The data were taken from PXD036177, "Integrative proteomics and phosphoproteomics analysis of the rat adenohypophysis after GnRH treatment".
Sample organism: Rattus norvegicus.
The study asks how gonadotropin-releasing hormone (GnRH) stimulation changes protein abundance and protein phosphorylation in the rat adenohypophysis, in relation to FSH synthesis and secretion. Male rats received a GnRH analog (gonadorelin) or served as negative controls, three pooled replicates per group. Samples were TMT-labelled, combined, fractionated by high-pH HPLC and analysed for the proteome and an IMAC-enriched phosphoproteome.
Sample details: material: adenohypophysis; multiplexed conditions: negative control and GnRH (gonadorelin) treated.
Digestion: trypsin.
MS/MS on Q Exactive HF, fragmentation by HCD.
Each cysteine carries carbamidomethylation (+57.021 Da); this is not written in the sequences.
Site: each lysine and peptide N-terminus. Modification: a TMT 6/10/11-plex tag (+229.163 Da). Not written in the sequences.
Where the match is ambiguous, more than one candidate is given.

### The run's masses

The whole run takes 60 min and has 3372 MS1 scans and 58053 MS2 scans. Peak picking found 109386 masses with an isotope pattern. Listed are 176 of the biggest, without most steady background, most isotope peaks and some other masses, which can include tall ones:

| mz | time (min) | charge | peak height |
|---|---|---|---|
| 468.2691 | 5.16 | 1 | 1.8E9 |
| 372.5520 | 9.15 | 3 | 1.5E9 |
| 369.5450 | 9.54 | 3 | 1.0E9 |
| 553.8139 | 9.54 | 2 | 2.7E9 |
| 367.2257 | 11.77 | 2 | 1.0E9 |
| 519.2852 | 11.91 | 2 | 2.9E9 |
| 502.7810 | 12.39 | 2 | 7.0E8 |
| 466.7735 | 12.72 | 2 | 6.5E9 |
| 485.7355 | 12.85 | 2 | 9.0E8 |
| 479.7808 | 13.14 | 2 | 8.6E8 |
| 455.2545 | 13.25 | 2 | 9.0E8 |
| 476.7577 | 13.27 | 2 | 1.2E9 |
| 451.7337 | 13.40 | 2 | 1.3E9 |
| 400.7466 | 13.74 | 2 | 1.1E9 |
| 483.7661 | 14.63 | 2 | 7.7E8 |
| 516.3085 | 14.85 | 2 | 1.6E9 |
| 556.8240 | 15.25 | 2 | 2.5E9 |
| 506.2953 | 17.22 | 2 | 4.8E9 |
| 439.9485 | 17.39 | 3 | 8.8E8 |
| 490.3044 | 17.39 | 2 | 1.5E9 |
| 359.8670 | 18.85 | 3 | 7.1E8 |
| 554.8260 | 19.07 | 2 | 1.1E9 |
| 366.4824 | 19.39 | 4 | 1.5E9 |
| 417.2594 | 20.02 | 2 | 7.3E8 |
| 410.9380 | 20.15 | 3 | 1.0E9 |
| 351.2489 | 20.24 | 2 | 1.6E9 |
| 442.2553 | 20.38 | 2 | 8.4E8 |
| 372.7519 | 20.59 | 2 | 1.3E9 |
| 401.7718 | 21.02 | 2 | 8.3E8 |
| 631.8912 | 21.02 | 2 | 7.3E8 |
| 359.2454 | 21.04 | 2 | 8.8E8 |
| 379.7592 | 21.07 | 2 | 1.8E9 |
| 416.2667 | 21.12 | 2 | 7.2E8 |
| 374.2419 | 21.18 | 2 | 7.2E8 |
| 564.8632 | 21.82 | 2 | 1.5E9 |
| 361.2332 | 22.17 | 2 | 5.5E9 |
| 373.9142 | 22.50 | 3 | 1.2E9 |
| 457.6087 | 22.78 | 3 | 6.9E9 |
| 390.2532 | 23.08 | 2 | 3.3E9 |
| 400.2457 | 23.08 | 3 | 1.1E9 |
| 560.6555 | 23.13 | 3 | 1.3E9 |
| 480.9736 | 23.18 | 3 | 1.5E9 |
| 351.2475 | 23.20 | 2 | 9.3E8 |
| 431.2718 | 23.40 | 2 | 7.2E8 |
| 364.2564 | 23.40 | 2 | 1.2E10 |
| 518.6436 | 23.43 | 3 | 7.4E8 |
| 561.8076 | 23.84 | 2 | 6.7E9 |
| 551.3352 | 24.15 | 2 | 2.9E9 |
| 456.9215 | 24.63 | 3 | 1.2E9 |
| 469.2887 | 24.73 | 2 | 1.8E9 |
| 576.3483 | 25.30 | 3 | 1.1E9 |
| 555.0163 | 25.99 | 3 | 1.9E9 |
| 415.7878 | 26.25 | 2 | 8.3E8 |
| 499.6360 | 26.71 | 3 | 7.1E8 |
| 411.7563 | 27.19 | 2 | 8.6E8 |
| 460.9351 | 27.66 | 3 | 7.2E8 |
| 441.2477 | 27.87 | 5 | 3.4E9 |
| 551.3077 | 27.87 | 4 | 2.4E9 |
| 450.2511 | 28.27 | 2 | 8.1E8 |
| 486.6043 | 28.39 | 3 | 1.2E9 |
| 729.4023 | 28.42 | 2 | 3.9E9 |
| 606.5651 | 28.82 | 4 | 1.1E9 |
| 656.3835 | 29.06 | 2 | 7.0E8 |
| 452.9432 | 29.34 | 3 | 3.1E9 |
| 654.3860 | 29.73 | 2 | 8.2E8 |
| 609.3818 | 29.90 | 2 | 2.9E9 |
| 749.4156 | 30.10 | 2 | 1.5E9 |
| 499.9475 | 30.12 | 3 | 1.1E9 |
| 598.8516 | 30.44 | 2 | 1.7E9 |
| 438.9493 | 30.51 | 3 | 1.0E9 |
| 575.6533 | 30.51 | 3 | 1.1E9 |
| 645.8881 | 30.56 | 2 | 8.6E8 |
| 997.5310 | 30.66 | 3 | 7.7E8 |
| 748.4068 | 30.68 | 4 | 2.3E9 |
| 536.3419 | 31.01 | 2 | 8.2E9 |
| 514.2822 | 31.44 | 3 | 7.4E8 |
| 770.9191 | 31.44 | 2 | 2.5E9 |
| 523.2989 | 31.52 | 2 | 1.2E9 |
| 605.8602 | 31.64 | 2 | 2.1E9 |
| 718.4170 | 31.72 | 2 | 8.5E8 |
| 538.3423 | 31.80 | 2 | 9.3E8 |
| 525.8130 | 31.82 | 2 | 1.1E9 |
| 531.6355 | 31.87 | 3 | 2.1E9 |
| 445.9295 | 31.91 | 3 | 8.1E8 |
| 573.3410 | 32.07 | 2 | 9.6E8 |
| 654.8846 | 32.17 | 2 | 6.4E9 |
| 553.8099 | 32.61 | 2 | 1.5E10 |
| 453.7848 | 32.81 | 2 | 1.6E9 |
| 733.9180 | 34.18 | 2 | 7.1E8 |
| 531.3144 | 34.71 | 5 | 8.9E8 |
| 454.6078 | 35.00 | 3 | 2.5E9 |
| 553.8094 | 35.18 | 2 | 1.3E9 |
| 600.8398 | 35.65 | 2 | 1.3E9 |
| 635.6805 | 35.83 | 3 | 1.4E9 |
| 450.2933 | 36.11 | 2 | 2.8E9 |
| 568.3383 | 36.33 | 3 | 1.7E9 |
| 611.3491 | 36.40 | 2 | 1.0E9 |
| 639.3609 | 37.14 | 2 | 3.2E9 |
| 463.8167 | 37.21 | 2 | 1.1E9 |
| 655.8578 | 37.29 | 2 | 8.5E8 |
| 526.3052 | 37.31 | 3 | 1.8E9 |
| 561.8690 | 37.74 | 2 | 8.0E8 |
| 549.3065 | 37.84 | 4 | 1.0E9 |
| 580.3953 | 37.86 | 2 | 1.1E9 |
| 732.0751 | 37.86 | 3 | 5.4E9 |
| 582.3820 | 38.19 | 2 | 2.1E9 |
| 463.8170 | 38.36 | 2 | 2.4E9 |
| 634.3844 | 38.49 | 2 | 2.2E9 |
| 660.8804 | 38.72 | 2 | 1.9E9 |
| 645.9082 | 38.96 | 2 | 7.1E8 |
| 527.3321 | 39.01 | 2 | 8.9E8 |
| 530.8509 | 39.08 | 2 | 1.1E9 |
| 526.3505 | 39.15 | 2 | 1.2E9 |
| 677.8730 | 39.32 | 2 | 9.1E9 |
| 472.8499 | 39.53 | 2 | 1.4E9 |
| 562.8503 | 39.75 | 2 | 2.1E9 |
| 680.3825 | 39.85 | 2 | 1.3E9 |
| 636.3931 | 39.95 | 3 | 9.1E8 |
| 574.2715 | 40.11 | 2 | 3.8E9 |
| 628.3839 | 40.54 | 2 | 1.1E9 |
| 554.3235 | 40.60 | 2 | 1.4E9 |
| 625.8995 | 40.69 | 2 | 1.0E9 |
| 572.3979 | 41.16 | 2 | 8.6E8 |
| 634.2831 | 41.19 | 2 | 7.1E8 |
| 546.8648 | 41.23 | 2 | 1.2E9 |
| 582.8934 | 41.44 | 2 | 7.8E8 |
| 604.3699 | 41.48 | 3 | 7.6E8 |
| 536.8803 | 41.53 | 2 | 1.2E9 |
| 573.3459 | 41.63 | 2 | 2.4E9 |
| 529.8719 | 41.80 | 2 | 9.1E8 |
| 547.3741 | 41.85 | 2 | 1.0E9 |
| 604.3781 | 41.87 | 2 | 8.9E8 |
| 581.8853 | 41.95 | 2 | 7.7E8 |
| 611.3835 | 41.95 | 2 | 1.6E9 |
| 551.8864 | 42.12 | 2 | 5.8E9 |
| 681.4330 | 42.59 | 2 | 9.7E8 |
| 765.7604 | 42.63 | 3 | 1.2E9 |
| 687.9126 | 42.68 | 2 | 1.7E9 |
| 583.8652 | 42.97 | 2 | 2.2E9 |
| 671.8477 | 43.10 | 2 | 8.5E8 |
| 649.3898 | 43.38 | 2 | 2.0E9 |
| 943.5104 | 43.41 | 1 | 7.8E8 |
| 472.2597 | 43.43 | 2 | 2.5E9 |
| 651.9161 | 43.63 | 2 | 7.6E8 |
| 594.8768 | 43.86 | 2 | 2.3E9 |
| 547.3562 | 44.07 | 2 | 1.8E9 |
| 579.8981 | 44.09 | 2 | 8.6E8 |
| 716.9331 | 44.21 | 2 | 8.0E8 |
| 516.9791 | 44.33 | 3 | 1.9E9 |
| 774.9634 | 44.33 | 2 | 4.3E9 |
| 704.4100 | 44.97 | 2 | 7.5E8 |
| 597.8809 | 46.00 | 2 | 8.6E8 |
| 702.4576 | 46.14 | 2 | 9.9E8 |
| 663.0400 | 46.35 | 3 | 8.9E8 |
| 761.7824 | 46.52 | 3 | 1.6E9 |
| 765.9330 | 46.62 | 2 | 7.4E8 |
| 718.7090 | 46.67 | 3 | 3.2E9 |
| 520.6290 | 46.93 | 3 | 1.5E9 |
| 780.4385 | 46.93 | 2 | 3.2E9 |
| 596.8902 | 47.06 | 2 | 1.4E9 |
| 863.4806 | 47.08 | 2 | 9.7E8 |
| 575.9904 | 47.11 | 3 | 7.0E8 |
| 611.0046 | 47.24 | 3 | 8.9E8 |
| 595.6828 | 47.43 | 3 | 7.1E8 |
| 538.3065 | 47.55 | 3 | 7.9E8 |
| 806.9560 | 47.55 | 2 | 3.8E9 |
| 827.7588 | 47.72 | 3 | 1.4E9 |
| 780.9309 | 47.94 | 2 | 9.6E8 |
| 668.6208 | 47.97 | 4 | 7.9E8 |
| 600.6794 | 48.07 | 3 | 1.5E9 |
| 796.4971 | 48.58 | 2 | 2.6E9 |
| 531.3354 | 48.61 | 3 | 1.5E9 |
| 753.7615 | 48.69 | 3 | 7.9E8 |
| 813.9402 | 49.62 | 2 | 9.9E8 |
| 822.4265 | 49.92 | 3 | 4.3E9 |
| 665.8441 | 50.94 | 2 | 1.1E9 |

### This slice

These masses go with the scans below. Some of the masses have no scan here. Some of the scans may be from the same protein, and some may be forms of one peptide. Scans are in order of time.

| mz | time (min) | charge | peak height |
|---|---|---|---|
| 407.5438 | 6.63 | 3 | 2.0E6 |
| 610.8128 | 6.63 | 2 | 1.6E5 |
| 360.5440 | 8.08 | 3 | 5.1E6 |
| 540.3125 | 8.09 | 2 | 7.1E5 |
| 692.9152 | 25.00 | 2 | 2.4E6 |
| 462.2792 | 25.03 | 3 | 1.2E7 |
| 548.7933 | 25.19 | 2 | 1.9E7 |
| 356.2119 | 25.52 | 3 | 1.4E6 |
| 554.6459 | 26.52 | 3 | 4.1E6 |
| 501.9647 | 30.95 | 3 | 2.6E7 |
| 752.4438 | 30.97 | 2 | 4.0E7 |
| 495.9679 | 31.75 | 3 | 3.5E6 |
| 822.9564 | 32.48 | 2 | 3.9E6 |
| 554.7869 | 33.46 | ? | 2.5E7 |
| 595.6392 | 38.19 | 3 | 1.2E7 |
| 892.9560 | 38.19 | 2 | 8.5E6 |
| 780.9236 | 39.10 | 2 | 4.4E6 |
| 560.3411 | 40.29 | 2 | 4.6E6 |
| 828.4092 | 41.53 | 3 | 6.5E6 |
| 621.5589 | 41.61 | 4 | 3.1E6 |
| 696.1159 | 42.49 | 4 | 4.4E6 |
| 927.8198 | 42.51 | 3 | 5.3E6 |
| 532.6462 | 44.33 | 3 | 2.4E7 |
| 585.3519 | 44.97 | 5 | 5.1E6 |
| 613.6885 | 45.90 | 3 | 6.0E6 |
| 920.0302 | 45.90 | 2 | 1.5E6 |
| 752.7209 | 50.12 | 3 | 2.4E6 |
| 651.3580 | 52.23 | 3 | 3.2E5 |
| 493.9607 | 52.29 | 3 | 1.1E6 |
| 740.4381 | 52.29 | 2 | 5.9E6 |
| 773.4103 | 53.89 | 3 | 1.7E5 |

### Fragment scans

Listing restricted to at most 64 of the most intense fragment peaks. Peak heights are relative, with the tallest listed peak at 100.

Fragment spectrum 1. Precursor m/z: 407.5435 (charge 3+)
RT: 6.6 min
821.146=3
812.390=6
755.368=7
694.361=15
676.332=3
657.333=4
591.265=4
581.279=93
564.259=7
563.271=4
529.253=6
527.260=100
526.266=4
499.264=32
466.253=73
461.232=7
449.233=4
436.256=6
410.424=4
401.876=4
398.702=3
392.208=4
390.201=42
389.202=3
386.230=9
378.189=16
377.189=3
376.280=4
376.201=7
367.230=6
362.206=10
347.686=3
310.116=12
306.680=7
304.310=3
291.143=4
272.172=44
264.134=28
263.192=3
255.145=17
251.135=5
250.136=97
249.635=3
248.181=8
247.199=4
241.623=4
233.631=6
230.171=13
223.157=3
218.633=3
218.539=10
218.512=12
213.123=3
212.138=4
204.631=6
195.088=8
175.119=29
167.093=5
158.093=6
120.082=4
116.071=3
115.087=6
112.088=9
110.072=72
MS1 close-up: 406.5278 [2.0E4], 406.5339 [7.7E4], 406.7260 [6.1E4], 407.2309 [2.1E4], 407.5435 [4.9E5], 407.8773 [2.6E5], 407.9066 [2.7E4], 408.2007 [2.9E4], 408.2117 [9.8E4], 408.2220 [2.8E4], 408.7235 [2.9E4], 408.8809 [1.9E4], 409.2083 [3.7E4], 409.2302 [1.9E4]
Best hit: CHIDGHPR
Confidence: secure
Peak identities: {"527.260": "b2", "581.279": "y5", "466.253": "y4", "110.072": "Imm-H", "272.172": "y2", "390.201": "b1", "499.264": "a2", "175.119": "y1", "264.134": "b2(2+)", "255.145": "y2-NH3", "378.189": "b4(2+)", "694.361": "y6", "230.171": "whole tag", "310.116": "DGH internal", "362.206": "a1", "112.088": "Imm-R-NH3", "195.088": "GH internal", "755.368": "b4", "158.093": "y1-NH3", "233.631": "y4(2+)", "812.390": "b5", "167.093": "GH-CO internal", "563.271": "y5-H2O", "392.208": "y3-NH3", "291.143": "y5(2+)", "347.686": "y6(2+)"}

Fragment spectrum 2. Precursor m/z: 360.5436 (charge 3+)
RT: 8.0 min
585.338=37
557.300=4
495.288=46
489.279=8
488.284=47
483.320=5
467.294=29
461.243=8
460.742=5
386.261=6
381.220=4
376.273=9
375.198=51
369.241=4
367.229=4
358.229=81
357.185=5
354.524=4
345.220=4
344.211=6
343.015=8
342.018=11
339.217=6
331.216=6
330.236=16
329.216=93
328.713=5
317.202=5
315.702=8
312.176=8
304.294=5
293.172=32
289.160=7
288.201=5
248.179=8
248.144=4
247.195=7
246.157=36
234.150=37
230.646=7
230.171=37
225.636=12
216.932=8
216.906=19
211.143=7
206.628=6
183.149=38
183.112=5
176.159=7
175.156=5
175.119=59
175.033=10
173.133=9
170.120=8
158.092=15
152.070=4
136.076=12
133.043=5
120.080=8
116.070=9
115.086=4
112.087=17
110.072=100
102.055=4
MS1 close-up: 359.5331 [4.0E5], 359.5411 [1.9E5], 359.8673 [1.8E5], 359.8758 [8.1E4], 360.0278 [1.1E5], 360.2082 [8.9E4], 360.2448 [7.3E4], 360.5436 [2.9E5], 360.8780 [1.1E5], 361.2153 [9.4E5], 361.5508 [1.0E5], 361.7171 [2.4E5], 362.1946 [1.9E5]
Best hit: QHPIEAR
Confidence: secure
Peak identities: {"110.072": "Imm-H", "358.229": "b1", "175.119": "y1", "375.198": "y3", "488.284": "y4", "495.288": "b2", "183.149": "PI-CO internal", "230.171": "whole tag", "585.338": "y5", "246.157": "y2", "293.172": "y5(2+)", "467.294": "a2", "112.087": "Imm-R-NH3", "330.236": "a1", "158.092": "y1-NH3", "211.143": "PI internal", "344.211": "b4-H2O(2+)", "357.185": "y3-H2O", "102.055": "Imm-E"}

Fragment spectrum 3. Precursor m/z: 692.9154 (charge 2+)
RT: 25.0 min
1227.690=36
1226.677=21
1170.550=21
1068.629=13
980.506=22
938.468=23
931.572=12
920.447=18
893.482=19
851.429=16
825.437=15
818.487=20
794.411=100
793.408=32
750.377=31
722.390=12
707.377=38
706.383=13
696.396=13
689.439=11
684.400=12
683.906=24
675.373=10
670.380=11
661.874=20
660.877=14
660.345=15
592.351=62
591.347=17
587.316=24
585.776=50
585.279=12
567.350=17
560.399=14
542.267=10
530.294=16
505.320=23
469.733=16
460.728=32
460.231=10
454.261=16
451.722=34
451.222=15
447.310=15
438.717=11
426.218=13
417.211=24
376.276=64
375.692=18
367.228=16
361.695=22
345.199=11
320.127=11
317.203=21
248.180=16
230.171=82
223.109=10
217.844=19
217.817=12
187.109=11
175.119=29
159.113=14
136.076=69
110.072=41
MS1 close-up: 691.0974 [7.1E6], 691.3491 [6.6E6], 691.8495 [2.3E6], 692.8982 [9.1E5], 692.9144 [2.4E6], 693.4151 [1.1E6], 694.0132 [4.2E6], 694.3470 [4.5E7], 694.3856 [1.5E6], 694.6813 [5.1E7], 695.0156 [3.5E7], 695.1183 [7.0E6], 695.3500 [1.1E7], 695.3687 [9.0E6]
Best hit: SHLEELAK
Confidence: secure
Peak identities: {"230.171": "whole tag", "376.276": "y1", "110.072": "Imm-H", "683.906": "precursor-H2O(2+)", "317.203": "b1", "818.487": "y5", "567.350": "b3", "454.261": "b2", "825.437": "b5", "447.310": "y2", "560.399": "y3", "1068.629": "y7", "696.396": "b4", "931.572": "y6", "684.400": "precursor-NH3(2+)", "689.439": "y4"}

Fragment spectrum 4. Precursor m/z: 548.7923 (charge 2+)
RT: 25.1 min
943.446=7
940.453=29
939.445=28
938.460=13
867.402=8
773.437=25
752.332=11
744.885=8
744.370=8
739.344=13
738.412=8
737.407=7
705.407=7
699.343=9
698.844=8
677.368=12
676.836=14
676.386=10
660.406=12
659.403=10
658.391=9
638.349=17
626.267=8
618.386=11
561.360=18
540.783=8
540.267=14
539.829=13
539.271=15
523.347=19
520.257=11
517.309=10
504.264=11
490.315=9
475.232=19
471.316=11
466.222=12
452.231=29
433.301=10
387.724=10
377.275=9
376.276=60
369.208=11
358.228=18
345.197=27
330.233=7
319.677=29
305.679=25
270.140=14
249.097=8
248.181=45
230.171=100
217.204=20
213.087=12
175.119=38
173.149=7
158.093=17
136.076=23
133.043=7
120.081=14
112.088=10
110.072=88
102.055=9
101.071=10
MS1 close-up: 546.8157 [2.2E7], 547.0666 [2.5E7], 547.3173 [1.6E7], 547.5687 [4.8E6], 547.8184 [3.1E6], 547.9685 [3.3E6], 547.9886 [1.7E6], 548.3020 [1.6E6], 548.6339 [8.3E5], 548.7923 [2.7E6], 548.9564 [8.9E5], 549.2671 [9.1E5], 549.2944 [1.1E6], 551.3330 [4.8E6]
Best hit: QIFSCGR
Confidence: probable
Peak identities: {"230.171": "whole tag", "175.119": "y1", "358.228": "b1", "158.093": "y1-NH3", "120.081": "Imm-F", "739.344": "y6", "471.316": "b2", "618.386": "b3", "112.088": "Imm-R-NH3", "101.071": "Imm-Q", "626.267": "y5", "133.043": "Imm-C(cam)", "705.407": "b4", "330.233": "a1"}

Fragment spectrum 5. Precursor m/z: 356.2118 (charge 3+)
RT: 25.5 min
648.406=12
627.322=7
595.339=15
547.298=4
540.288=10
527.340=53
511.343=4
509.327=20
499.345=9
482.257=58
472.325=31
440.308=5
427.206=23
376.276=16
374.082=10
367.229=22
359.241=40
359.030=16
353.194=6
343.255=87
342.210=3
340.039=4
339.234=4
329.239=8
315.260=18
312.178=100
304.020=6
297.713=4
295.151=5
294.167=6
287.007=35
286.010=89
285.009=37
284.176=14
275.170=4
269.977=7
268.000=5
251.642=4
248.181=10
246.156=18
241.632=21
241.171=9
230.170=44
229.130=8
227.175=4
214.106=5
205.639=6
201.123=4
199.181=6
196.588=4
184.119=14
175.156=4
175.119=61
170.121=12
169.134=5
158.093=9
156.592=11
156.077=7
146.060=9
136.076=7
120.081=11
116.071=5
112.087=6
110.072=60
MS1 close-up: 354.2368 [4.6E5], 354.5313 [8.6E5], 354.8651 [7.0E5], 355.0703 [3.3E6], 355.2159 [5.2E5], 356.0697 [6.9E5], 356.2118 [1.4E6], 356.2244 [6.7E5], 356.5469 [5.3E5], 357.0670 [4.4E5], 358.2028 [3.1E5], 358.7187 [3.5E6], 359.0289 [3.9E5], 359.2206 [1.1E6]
Best hit: LPSLDHR
Confidence: secure
Peak identities: {"312.178": "y2", "343.255": "b1", "175.119": "y1", "110.072": "Imm-H", "527.340": "b3", "230.170": "whole tag", "427.206": "y3", "509.327": "b3-H2O", "315.260": "a1", "156.592": "y2(2+)", "540.288": "y4", "499.345": "a3", "158.093": "y1-NH3", "627.322": "y5", "112.087": "Imm-R-NH3", "294.167": "y2-H2O", "295.151": "y2-NH3", "214.106": "y3(2+)", "440.308": "b2", "201.123": "SL internal"}

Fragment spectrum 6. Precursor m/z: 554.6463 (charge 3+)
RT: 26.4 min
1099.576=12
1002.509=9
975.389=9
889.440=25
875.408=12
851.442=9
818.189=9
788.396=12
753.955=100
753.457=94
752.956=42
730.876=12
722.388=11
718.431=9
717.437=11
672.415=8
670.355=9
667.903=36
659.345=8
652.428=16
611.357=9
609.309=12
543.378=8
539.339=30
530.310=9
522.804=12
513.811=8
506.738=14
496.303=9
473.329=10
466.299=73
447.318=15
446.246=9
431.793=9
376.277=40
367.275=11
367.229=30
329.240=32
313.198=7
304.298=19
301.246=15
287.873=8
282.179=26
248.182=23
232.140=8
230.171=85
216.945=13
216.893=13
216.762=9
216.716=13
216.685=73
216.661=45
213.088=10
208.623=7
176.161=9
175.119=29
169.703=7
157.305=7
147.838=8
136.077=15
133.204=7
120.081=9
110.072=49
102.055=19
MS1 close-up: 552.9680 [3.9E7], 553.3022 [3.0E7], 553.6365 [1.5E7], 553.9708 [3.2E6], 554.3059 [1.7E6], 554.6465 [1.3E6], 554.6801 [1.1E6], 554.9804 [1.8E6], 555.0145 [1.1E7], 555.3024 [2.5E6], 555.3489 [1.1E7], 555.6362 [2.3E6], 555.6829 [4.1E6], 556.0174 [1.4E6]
Best hit: HVPPLTEEQLNR
Confidence: secure
Peak identities: {"230.171": "whole tag", "466.299": "b2", "110.072": "Imm-H", "367.229": "b1", "175.119": "y1", "282.179": "b3(2+)", "889.440": "y7", "102.055": "Imm-E", "1099.576": "y9", "788.396": "y6", "530.310": "y4", "1002.509": "y8", "659.345": "y5"}

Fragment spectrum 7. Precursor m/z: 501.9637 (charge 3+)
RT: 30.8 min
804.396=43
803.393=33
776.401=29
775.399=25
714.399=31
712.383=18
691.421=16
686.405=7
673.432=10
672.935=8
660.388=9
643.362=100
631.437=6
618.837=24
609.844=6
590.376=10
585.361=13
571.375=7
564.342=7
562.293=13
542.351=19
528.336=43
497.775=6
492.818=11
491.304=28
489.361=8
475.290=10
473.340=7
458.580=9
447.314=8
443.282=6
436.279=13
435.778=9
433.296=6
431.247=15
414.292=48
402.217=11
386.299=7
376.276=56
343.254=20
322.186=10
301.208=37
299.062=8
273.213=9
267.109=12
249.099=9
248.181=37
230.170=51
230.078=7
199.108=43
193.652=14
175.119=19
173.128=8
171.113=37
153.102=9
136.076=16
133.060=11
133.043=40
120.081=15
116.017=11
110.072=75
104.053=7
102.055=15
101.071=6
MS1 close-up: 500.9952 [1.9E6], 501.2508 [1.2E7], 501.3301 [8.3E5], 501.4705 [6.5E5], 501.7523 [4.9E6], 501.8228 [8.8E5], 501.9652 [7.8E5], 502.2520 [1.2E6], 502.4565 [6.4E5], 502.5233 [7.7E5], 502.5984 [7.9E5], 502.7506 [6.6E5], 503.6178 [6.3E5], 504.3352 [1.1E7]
Best hit: AIGNEVTVDK
Confidence: secure
Peak identities: {"376.276": "y1", "230.170": "whole tag", "414.292": "b2", "301.208": "b1", "714.399": "b5", "491.304": "y2", "691.421": "y4", "102.055": "Imm-E", "585.361": "b4", "590.376": "y3", "273.213": "a1", "686.405": "a5", "386.299": "a2"}

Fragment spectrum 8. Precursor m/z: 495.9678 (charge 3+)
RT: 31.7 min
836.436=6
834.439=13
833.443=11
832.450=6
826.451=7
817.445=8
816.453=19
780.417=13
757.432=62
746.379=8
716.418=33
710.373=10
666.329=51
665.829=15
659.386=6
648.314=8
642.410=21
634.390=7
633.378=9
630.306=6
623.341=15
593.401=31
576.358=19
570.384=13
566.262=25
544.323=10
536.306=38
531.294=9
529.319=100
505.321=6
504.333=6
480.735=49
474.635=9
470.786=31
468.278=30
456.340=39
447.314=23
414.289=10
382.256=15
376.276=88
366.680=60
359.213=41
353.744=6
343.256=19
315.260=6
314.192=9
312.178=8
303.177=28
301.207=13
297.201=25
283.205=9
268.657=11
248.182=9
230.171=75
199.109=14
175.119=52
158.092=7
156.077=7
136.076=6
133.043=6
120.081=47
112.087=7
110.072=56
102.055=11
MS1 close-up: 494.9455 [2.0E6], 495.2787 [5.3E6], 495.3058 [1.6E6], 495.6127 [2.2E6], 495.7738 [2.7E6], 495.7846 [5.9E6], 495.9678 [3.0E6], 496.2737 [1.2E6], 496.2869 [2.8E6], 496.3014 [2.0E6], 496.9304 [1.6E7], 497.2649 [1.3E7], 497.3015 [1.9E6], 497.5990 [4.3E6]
Best hit: ILHLGM[+15.9949]EAK
Confidence: secure
Peak identities: {"376.276": "y1", "230.171": "whole tag", "110.072": "Imm-H", "456.340": "b2", "716.418": "y5-CH4SO", "593.401": "b3", "297.201": "b3(2+)", "447.314": "y2", "576.358": "y3", "343.256": "b1", "382.256": "b5(2+)", "780.417": "y5", "102.055": "Imm-E", "474.635": "precursor-CH4SO(3+)", "353.744": "b4(2+)", "315.260": "a1"}

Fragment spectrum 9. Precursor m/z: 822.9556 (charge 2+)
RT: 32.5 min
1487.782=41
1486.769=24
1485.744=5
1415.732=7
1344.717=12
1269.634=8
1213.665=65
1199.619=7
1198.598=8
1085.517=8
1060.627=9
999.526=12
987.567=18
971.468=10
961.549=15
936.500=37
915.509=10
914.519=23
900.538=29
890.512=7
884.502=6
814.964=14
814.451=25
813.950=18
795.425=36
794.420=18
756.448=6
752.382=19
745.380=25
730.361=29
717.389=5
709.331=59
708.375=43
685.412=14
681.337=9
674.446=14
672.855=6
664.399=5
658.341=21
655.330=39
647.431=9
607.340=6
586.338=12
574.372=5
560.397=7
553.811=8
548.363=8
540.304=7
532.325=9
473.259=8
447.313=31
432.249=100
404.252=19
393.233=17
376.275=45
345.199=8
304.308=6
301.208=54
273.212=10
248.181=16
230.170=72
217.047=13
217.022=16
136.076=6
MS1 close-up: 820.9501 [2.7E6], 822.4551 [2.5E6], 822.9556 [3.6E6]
Best hit: AMPESPENIAK
Confidence: secure
Peak identities: {"432.249": "b2", "230.170": "whole tag", "1213.665": "y9", "301.208": "b1", "376.275": "y1", "447.313": "y2", "900.538": "y6", "745.380": "b5", "814.451": "precursor-NH3(2+)", "658.341": "b4", "404.252": "a2", "987.567": "y7", "813.950": "precursor-H2O(2+)", "674.446": "y4", "1344.717": "y10", "971.468": "b7", "273.212": "a1", "1198.598": "b9", "1085.517": "b8", "1269.634": "b10", "560.397": "y3", "607.340": "y9(2+)", "672.855": "y10(2+)"}

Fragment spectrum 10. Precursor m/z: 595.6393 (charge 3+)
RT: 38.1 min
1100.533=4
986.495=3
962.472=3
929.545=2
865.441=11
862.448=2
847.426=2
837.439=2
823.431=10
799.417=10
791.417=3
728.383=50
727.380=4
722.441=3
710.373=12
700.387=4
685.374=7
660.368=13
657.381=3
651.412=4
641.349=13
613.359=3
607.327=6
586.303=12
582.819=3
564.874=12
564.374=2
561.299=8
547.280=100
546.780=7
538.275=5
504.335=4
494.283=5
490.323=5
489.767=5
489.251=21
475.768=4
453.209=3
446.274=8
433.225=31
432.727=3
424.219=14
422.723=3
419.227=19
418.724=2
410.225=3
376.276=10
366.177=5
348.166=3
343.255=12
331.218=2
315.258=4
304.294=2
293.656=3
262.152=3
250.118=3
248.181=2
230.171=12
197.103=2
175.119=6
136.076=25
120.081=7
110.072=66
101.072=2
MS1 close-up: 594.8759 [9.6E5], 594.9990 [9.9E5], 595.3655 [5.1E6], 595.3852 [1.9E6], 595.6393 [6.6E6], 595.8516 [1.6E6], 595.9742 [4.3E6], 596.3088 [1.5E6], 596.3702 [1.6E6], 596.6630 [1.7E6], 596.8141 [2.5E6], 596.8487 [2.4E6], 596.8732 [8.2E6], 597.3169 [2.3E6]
Best hit: SGDPVNYYVDTAVR
Confidence: secure
Peak identities: {"136.076": "Imm-Y", "489.251": "b3", "660.368": "y6", "586.303": "b4", "230.171": "whole tag", "799.417": "b6", "823.431": "y7", "561.299": "y5", "446.274": "y4", "685.374": "b5", "175.119": "y1", "1100.533": "y9", "986.495": "y8", "657.381": "a5", "962.472": "b7"}

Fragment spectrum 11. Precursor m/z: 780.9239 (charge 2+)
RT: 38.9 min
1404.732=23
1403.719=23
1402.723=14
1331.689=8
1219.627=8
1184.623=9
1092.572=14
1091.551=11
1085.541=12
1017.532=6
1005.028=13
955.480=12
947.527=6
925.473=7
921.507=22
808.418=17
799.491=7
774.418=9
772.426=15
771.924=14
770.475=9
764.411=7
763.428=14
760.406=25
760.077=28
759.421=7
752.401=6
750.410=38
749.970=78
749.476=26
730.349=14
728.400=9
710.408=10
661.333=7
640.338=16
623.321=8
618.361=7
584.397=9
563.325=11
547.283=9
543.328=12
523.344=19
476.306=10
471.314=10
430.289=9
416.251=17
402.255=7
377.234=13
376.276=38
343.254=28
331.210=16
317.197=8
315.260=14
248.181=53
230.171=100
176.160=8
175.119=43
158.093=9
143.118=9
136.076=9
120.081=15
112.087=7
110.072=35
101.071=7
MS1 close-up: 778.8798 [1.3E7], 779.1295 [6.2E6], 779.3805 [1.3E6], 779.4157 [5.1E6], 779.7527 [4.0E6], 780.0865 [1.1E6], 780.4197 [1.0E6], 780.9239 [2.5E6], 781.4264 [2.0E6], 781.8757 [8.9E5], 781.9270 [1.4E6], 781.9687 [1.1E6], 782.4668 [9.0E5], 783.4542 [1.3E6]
Best hit: FVCTALPPEAAR
Confidence: secure
Peak identities: {"230.171": "whole tag", "175.119": "y1", "921.507": "b6", "808.418": "b5", "640.338": "y6", "772.426": "precursor-NH3(2+)", "120.081": "Imm-F", "771.924": "precursor-H2O(2+)", "377.234": "b1", "1085.541": "y10", "476.306": "b2", "1184.623": "y11", "158.093": "y1-NH3", "317.197": "y3", "623.321": "y6-NH3", "112.087": "Imm-R-NH3"}

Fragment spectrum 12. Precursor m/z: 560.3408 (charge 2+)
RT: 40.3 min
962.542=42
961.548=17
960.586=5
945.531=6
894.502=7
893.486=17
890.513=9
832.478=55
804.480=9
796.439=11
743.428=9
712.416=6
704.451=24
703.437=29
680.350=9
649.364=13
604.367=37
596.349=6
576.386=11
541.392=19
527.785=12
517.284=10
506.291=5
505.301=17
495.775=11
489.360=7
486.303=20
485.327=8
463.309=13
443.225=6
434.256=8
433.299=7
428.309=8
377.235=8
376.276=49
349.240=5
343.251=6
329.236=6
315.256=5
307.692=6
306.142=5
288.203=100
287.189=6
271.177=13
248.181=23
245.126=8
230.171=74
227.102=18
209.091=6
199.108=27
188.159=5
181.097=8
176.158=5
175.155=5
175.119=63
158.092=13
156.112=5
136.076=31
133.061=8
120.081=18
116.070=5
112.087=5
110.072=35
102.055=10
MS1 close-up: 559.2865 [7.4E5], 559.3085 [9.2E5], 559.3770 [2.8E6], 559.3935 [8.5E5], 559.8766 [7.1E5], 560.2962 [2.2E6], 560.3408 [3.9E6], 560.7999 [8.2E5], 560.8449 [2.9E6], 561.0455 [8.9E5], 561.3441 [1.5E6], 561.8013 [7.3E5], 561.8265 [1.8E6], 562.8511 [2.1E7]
Best hit: GFAVVEIR
Confidence: secure
Peak identities: {"288.203": "y2", "230.171": "whole tag", "175.119": "y1", "832.478": "b6", "604.367": "b4", "703.437": "b5", "120.081": "Imm-F", "505.301": "b3", "158.092": "y1-NH3", "271.177": "y2-NH3", "102.055": "Imm-E", "804.480": "a6", "434.256": "b2", "287.189": "b1", "112.087": "Imm-R-NH3"}

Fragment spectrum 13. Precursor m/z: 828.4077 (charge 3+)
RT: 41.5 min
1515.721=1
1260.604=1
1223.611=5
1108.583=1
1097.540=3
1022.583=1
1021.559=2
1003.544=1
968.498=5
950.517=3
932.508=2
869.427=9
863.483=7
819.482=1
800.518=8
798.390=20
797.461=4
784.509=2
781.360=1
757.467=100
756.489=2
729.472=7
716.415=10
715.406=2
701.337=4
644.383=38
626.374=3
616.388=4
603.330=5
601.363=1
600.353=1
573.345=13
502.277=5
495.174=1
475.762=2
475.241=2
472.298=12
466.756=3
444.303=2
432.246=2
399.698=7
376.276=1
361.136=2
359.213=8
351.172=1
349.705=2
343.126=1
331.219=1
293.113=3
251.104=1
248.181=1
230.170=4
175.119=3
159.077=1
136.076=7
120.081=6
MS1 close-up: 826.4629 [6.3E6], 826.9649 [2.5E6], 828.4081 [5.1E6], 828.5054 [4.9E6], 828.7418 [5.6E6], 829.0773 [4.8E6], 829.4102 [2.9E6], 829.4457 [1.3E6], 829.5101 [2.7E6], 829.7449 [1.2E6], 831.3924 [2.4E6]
Best hit: NSATLFSASDYEVAPPEYHR
Confidence: secure
Peak identities: {"798.390": "y6", "716.415": "b5", "869.427": "y7", "863.483": "b6", "136.076": "Imm-Y", "399.698": "y6(2+)", "120.081": "Imm-F", "1223.611": "b10", "603.330": "b4", "968.498": "y8", "230.170": "whole tag", "701.337": "y5", "950.517": "b7", "175.119": "y1", "1097.540": "y9", "475.241": "y3", "1021.559": "b8", "361.136": "SASD internal", "932.508": "b7-H2O", "1003.544": "b8-H2O", "1260.604": "y10", "351.172": "y5(2+)", "781.360": "y6-NH3", "1108.583": "b9", "1515.721": "b12", "495.174": "SDYE internal"}

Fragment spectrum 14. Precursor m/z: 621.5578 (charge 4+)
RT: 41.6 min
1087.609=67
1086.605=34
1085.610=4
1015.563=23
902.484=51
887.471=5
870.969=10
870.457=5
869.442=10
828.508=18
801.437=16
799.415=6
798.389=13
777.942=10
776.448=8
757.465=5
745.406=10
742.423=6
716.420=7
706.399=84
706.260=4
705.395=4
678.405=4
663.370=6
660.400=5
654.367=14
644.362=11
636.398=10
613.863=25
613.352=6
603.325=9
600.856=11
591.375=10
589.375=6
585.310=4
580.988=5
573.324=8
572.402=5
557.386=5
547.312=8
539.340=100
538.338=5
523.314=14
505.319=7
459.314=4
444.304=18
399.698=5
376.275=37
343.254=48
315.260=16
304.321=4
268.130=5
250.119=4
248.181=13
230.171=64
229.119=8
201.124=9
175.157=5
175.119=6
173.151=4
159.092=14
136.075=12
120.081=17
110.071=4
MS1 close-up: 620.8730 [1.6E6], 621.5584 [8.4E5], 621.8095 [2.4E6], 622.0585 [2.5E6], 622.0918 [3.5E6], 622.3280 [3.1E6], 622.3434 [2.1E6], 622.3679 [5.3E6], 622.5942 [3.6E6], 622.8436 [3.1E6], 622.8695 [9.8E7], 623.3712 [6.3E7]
The same neutral mass as scan 13, in a different charge state and at about the same time. The peaks in common include scan 13's b4, b5, y1, y6, y6(2+) and y7.
Best hit: NSATLFSASDYEVAPPEYHR
Confidence: probable
Peak identities: {"230.171": "whole tag", "120.081": "Imm-F", "798.389": "y6", "136.075": "Imm-Y", "869.442": "y7", "603.325": "b4", "716.420": "b5", "175.119": "y1", "399.698": "y6(2+)", "110.071": "Imm-H", "585.310": "b4-H2O"}

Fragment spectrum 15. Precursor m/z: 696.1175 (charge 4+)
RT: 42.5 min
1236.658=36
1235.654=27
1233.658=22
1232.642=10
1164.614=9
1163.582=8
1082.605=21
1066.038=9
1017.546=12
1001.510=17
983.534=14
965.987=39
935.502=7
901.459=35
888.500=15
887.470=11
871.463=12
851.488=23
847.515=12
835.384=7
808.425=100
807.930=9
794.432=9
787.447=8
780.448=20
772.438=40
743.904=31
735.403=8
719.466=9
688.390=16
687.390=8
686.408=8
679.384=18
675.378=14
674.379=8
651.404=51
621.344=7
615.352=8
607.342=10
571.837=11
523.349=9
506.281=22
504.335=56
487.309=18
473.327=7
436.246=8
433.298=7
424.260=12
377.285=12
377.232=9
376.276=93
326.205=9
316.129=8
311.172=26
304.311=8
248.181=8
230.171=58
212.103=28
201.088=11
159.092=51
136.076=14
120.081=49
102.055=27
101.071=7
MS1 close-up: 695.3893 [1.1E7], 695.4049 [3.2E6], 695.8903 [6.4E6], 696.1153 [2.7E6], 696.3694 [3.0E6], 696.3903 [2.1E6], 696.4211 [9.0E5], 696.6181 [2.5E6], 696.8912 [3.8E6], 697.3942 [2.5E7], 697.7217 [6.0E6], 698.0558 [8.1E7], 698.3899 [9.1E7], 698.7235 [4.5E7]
Best hit: EMKPPTSQEEWEAEFQK
Confidence: secure
Peak identities: {"808.425": "b10(2+)", "376.276": "y1", "230.171": "whole tag", "504.335": "y2", "159.092": "Imm-W", "651.404": "y3", "120.081": "Imm-F", "965.987": "b12(2+)", "901.459": "b11(2+)", "743.904": "b9(2+)", "102.055": "Imm-E", "851.488": "y5", "780.448": "y4", "487.309": "y2-NH3", "679.384": "b8(2+)", "1001.510": "b13(2+)", "847.515": "b3", "424.260": "b3(2+)", "201.088": "EA internal", "571.837": "b6(2+)", "326.205": "y3(2+)", "615.352": "b7(2+)", "316.129": "EW internal", "101.071": "Imm-Q"}

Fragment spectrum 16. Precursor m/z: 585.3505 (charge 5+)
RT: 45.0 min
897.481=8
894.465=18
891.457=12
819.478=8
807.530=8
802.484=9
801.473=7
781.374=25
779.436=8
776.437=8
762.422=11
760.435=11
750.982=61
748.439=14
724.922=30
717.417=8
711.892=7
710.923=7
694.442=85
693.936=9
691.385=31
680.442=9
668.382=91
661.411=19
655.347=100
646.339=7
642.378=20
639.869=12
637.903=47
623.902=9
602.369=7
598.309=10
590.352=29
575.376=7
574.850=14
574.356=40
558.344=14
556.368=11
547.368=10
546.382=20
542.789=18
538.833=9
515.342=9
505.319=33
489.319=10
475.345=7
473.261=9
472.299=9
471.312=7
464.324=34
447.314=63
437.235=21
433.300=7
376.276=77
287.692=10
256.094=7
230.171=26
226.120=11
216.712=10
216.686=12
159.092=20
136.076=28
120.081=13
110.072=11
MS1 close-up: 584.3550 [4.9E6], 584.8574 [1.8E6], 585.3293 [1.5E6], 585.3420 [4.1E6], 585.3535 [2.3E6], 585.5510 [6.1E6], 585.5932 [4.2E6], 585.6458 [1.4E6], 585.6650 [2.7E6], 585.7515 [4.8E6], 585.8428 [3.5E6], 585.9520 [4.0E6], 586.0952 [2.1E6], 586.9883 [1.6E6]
Best hit: INLKPSYLIIPQTGFHHEK
Confidence: secure
Peak identities: {"655.347": "y9(2+)", "694.442": "b8(2+)", "376.276": "y1", "750.982": "b9(2+)", "637.903": "b7(2+)", "464.324": "b4(2+)", "505.319": "y2", "136.076": "Imm-Y", "230.171": "whole tag", "437.235": "y9(3+)", "642.378": "y3", "542.789": "y7(2+)", "120.081": "Imm-F", "556.368": "b6(2+)", "226.120": "PQ internal", "110.072": "Imm-H", "547.368": "b6-H2O(2+)", "598.309": "y8-NH3(2+)", "779.436": "y4", "807.530": "b10(2+)", "646.339": "y9-H2O(2+)", "711.892": "y10(2+)"}

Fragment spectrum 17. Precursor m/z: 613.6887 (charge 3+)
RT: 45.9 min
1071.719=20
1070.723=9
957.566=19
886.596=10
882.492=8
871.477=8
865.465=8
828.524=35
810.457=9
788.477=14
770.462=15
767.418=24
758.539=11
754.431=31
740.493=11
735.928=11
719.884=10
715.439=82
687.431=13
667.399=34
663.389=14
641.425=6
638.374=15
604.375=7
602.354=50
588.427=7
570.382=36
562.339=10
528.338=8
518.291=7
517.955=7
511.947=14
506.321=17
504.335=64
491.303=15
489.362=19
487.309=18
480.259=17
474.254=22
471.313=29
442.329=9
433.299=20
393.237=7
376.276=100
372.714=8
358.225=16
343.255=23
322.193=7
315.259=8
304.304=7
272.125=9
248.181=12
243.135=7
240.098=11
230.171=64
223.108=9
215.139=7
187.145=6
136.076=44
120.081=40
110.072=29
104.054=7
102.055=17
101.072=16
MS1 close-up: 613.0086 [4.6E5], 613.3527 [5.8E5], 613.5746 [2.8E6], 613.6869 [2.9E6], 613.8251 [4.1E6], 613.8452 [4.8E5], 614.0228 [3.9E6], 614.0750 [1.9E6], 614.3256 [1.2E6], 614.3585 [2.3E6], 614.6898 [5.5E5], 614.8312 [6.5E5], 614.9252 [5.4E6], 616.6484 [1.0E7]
Best hit: QIMLLEQSYQK
Confidence: secure
Peak identities: {"376.276": "y1", "715.439": "b4", "230.171": "whole tag", "504.335": "y2", "602.354": "b3", "136.076": "Imm-Y", "828.524": "b5", "667.399": "y3", "754.431": "y4", "471.313": "b2", "957.566": "b6", "487.309": "y2-NH3", "102.055": "Imm-E", "101.072": "Imm-Q", "882.492": "y5", "865.465": "y5-NH3", "215.139": "LE-CO internal", "243.135": "LE internal", "104.054": "Imm-M"}

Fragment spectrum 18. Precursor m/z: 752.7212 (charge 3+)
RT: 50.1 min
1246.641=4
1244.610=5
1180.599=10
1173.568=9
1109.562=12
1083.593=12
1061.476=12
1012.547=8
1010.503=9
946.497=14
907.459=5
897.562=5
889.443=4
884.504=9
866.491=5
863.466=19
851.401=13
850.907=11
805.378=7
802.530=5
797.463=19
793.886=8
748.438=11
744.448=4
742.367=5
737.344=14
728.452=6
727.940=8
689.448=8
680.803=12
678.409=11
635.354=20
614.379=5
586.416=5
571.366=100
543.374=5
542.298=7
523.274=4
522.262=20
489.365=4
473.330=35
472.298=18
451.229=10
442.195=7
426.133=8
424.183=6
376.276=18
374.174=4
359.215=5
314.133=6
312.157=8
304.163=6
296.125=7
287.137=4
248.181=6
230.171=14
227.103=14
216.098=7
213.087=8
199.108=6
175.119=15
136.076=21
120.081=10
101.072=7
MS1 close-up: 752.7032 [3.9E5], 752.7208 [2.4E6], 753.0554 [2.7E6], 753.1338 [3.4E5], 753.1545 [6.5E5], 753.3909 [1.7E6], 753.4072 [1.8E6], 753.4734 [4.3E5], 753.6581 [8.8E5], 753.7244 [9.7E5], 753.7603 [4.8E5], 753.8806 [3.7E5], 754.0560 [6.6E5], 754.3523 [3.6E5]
Best hit: ELVPESQAYM[+15.9949]DLLAFER
Confidence: secure
Peak identities: {"571.366": "b3", "136.076": "Imm-Y", "522.262": "y4", "635.354": "y5", "863.466": "y7", "797.463": "b5", "472.298": "b2", "175.119": "y1", "230.171": "whole tag", "227.103": "PE internal", "946.497": "y8-CH4SO", "1109.562": "y9-CH4SO", "1083.593": "b8", "748.438": "y6", "120.081": "Imm-F", "451.229": "y3", "1180.599": "y10-CH4SO", "884.504": "b6", "1173.568": "y9", "1010.503": "y8", "1012.547": "b7", "426.133": "YM[+15.9949]D internal", "101.072": "Imm-Q", "442.195": "PESQ internal", "216.098": "SQ internal", "199.108": "PE-CO internal", "304.163": "y2", "543.374": "a3", "866.491": "b6-H2O", "1244.610": "y10", "359.215": "b1", "287.137": "y2-NH3", "1246.641": "b9"}

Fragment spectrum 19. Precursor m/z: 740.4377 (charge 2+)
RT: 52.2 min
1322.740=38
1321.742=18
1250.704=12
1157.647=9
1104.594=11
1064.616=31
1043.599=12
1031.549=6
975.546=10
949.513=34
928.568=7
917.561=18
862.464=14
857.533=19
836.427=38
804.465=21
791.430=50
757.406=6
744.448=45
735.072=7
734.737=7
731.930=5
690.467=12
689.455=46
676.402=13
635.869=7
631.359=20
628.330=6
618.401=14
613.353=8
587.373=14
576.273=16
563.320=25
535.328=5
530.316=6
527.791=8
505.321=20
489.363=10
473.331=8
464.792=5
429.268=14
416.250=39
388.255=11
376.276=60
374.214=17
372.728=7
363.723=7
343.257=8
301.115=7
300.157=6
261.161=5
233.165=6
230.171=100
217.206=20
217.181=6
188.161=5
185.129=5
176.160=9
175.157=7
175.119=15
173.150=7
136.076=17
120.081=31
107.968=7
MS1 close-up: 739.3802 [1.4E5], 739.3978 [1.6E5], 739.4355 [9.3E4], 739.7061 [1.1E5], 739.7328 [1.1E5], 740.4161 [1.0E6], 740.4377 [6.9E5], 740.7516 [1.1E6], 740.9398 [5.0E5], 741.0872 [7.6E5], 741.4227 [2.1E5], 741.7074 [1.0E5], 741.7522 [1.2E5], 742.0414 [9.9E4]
Best hit: WFLDALEK
Confidence: secure
Peak identities: {"230.171": "whole tag", "376.276": "y1", "791.430": "b4", "416.250": "b1", "120.081": "Imm-F", "1064.616": "y7", "563.320": "b2", "804.465": "y5", "505.321": "y2", "917.561": "y6", "618.401": "y3", "862.464": "b5", "676.402": "b3", "388.255": "a1", "1104.594": "b7", "975.546": "b6", "300.157": "LDA internal", "535.328": "a2", "731.930": "precursor-NH3(2+)"}
Another precursor seems to contribute: QATTIIADNIIFLSDQAR, 3+, precursor 740.42. Ions: y1 175.119, y3 374.214, b2 429.268, b3 530.316, y5 576.273, b4 631.359, b5 744.448, y7 836.427, b6 857.533, b7 928.568, y8 949.513, b8 1043.599

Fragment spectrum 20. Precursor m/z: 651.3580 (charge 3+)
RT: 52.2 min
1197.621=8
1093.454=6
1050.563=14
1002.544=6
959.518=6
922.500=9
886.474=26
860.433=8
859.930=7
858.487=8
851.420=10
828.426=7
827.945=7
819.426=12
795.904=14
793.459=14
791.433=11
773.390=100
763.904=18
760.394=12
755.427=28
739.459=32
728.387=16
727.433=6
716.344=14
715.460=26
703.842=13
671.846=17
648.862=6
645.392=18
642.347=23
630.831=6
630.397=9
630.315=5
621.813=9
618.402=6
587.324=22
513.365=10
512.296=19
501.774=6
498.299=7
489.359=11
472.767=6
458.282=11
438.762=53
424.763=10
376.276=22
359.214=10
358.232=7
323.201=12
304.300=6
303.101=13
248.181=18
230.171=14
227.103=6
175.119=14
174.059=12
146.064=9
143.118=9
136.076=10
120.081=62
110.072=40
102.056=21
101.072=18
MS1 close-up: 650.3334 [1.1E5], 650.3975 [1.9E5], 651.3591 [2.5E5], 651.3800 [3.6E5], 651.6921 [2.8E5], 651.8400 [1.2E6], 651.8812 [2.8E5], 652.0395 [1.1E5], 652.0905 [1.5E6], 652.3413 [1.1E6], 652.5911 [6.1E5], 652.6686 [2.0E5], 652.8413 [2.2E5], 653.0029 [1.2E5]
Best hit: EPWLFGAEYTQLIR
Confidence: secure
Peak identities: {"120.081": "Imm-F", "755.427": "b4", "642.347": "b3", "102.056": "Imm-E", "101.072": "Imm-Q", "793.459": "y6", "175.119": "y1", "230.171": "whole tag", "1050.563": "y9", "359.214": "b1", "136.076": "Imm-Y", "922.500": "y7", "630.397": "y5", "1197.621": "y10", "727.433": "a4", "959.518": "b6"}

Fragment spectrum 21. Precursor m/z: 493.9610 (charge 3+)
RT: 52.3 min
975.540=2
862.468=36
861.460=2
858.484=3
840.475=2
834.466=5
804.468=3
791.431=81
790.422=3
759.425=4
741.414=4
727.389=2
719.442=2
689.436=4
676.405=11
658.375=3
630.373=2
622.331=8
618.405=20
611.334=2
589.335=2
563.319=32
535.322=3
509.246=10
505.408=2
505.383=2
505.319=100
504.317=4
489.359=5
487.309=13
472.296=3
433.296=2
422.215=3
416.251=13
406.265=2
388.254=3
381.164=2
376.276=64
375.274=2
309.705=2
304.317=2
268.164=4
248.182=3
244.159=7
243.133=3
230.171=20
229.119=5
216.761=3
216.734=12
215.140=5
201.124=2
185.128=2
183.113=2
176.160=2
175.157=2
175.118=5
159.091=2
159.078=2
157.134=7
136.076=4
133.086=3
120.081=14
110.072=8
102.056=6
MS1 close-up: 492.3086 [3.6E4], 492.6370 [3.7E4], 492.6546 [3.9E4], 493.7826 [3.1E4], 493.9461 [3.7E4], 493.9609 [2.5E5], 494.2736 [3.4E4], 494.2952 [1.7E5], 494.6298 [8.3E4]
The same neutral mass as scan 19, at another charge and at about the same time. The peaks in common include that scan's b2, b3, b4, b5, y1, y2, y3 and y5.
Best hit: WFLDALEK
Confidence: secure
Peak identities: {"505.319": "y2", "791.431": "b4", "376.276": "y1", "862.468": "b5", "563.319": "b2", "230.171": "whole tag", "618.405": "y3", "120.081": "Imm-F", "487.309": "y2-H2O", "416.251": "b1", "676.405": "b3", "244.159": "y2-H2O(2+)", "157.134": "AL-CO internal", "102.056": "Imm-E", "229.119": "LD internal", "215.140": "LE-CO internal", "689.436": "y4", "535.322": "a2", "243.133": "LE internal", "388.254": "a1", "804.468": "y5", "309.705": "y3(2+)", "159.091": "Imm-W", "185.128": "AL internal", "201.124": "LD-CO internal"}

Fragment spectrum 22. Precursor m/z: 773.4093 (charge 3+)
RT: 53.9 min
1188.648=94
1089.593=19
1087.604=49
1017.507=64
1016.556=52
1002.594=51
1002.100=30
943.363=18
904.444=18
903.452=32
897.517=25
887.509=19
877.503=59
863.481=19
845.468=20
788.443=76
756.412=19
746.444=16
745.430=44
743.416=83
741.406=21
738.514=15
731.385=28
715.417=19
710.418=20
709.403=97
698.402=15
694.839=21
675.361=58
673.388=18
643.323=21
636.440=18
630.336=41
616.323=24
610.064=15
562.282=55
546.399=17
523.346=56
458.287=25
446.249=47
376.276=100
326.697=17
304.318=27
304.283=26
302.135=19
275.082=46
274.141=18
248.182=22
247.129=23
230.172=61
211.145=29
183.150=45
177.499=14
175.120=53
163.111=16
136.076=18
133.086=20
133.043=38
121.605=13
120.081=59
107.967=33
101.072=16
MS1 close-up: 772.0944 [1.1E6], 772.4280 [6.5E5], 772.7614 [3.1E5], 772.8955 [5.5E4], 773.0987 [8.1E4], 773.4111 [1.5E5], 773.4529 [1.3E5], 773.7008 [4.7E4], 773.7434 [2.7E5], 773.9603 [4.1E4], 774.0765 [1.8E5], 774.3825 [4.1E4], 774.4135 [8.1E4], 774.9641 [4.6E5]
Best hit: TDPSLCNITAEVLLNCLR
Confidence: secure
Peak identities: {"1188.648": "y10", "743.416": "b5", "788.443": "y6", "1017.507": "b7", "230.172": "whole tag", "675.361": "y5", "562.282": "y4", "175.120": "y1", "1016.556": "y8", "1087.604": "y9", "446.249": "b2", "630.336": "b4", "133.043": "Imm-C(cam)", "903.452": "b6", "887.509": "y7", "302.135": "TAE internal"}

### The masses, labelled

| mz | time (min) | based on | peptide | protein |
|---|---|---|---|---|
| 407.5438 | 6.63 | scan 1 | CHIDGHPR | Ptk7 |
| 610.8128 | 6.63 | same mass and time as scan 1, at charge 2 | CHIDGHPR | Ptk7 |
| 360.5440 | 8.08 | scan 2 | QHPIEAR | Hectd4 |
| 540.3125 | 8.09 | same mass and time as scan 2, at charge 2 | QHPIEAR | Hectd4 |
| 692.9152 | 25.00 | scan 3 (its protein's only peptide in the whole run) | SHLEELAK | Eif2ak4 (rests on one peptide) |
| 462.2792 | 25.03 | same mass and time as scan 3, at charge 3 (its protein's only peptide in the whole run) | SHLEELAK | Eif2ak4 (rests on one peptide) |
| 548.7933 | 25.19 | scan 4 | QIFSCGR | Smarcd2 |
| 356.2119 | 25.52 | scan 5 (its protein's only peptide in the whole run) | LPSLDHR | Arhgef17 (rests on one peptide) |
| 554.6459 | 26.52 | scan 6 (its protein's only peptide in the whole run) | HVPPLTEEQLNR | Ctdspl2 (rests on one peptide) |
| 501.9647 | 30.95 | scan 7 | AIGNEVTVDK | Cdc16 |
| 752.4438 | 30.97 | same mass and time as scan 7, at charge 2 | AIGNEVTVDK | Cdc16 |
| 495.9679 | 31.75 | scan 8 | ILHLGM[+15.9949]EAK | Vps13c |
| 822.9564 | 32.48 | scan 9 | AMPESPENIAK | Vps13c |
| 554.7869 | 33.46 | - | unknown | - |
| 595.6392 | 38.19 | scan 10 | SGDPVNYYVDTAVR | Rps3 |
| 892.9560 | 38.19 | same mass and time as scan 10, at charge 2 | SGDPVNYYVDTAVR | Rps3 |
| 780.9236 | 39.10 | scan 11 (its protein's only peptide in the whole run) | FVCTALPPEAAR | Nptx2 (rests on one peptide) |
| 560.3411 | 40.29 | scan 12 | GFAVVEIR | Hectd4 |
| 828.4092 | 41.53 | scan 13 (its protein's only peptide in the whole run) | NSATLFSASDYEVAPPEYHR | Morf4l1 (rests on one peptide) |
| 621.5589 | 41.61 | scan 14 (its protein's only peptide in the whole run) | NSATLFSASDYEVAPPEYHR | Morf4l1 (rests on one peptide) |
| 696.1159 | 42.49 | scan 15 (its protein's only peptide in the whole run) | EMKPPTSQEEWEAEFQK | Cox15 (rests on one peptide) |
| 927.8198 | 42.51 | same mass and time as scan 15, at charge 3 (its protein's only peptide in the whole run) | EMKPPTSQEEWEAEFQK | Cox15 (rests on one peptide) |
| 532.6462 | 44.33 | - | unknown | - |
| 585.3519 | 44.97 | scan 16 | INLKPSYLIIPQTGFHHEK | Vps13c |
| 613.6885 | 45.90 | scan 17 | QIMLLEQSYQK | Vps13c |
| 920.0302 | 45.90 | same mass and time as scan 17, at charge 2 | QIMLLEQSYQK | Vps13c |
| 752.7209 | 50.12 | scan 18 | ELVPESQAYM[+15.9949]DLLAFER | Smarcd2 |
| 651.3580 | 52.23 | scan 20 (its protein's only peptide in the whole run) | EPWLFGAEYTQLIR | Ganc (rests on one peptide) |
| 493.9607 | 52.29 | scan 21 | WFLDALEK | Cdc16 |
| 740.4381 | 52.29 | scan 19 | WFLDALEK | Cdc16 |
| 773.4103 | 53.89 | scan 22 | TDPSLCNITAEVLLNCLR | Hectd4 |

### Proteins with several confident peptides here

- Scans 2, 12 and 22: 3 peptides of HECT domain E3 ubiquitin protein ligase 4 (Hectd4, A0A8I5ZZM0). These scans cover residues 244-261, 774-780 and 3677-3684 of its 4506 residues.
- Scans 4 and 18: 2 peptides of SWI/SNF-related matrix-associated actin-dependent regulator of chromatin subfamily D member 2 (Smarcd2, O54772). These scans cover residues 151-167 and 361-367 of its 531 residues.
- Scans 7, 19 and 21: 2 peptides of CDC16 cell division cycle 16 homolog (S. cerevisiae) (Cdc16, Q4V884). These scans cover residues 424-431 and 434-443 of its 620 residues.
- Scans 8, 9, 16 and 17: 4 peptides of Vacuolar protein sorting 13 homolog C (Vps13c, A0A8I5ZMR7). These scans cover residues 668-686, 1429-1437, 2039-2049 and 3106-3116 of its 3718 residues.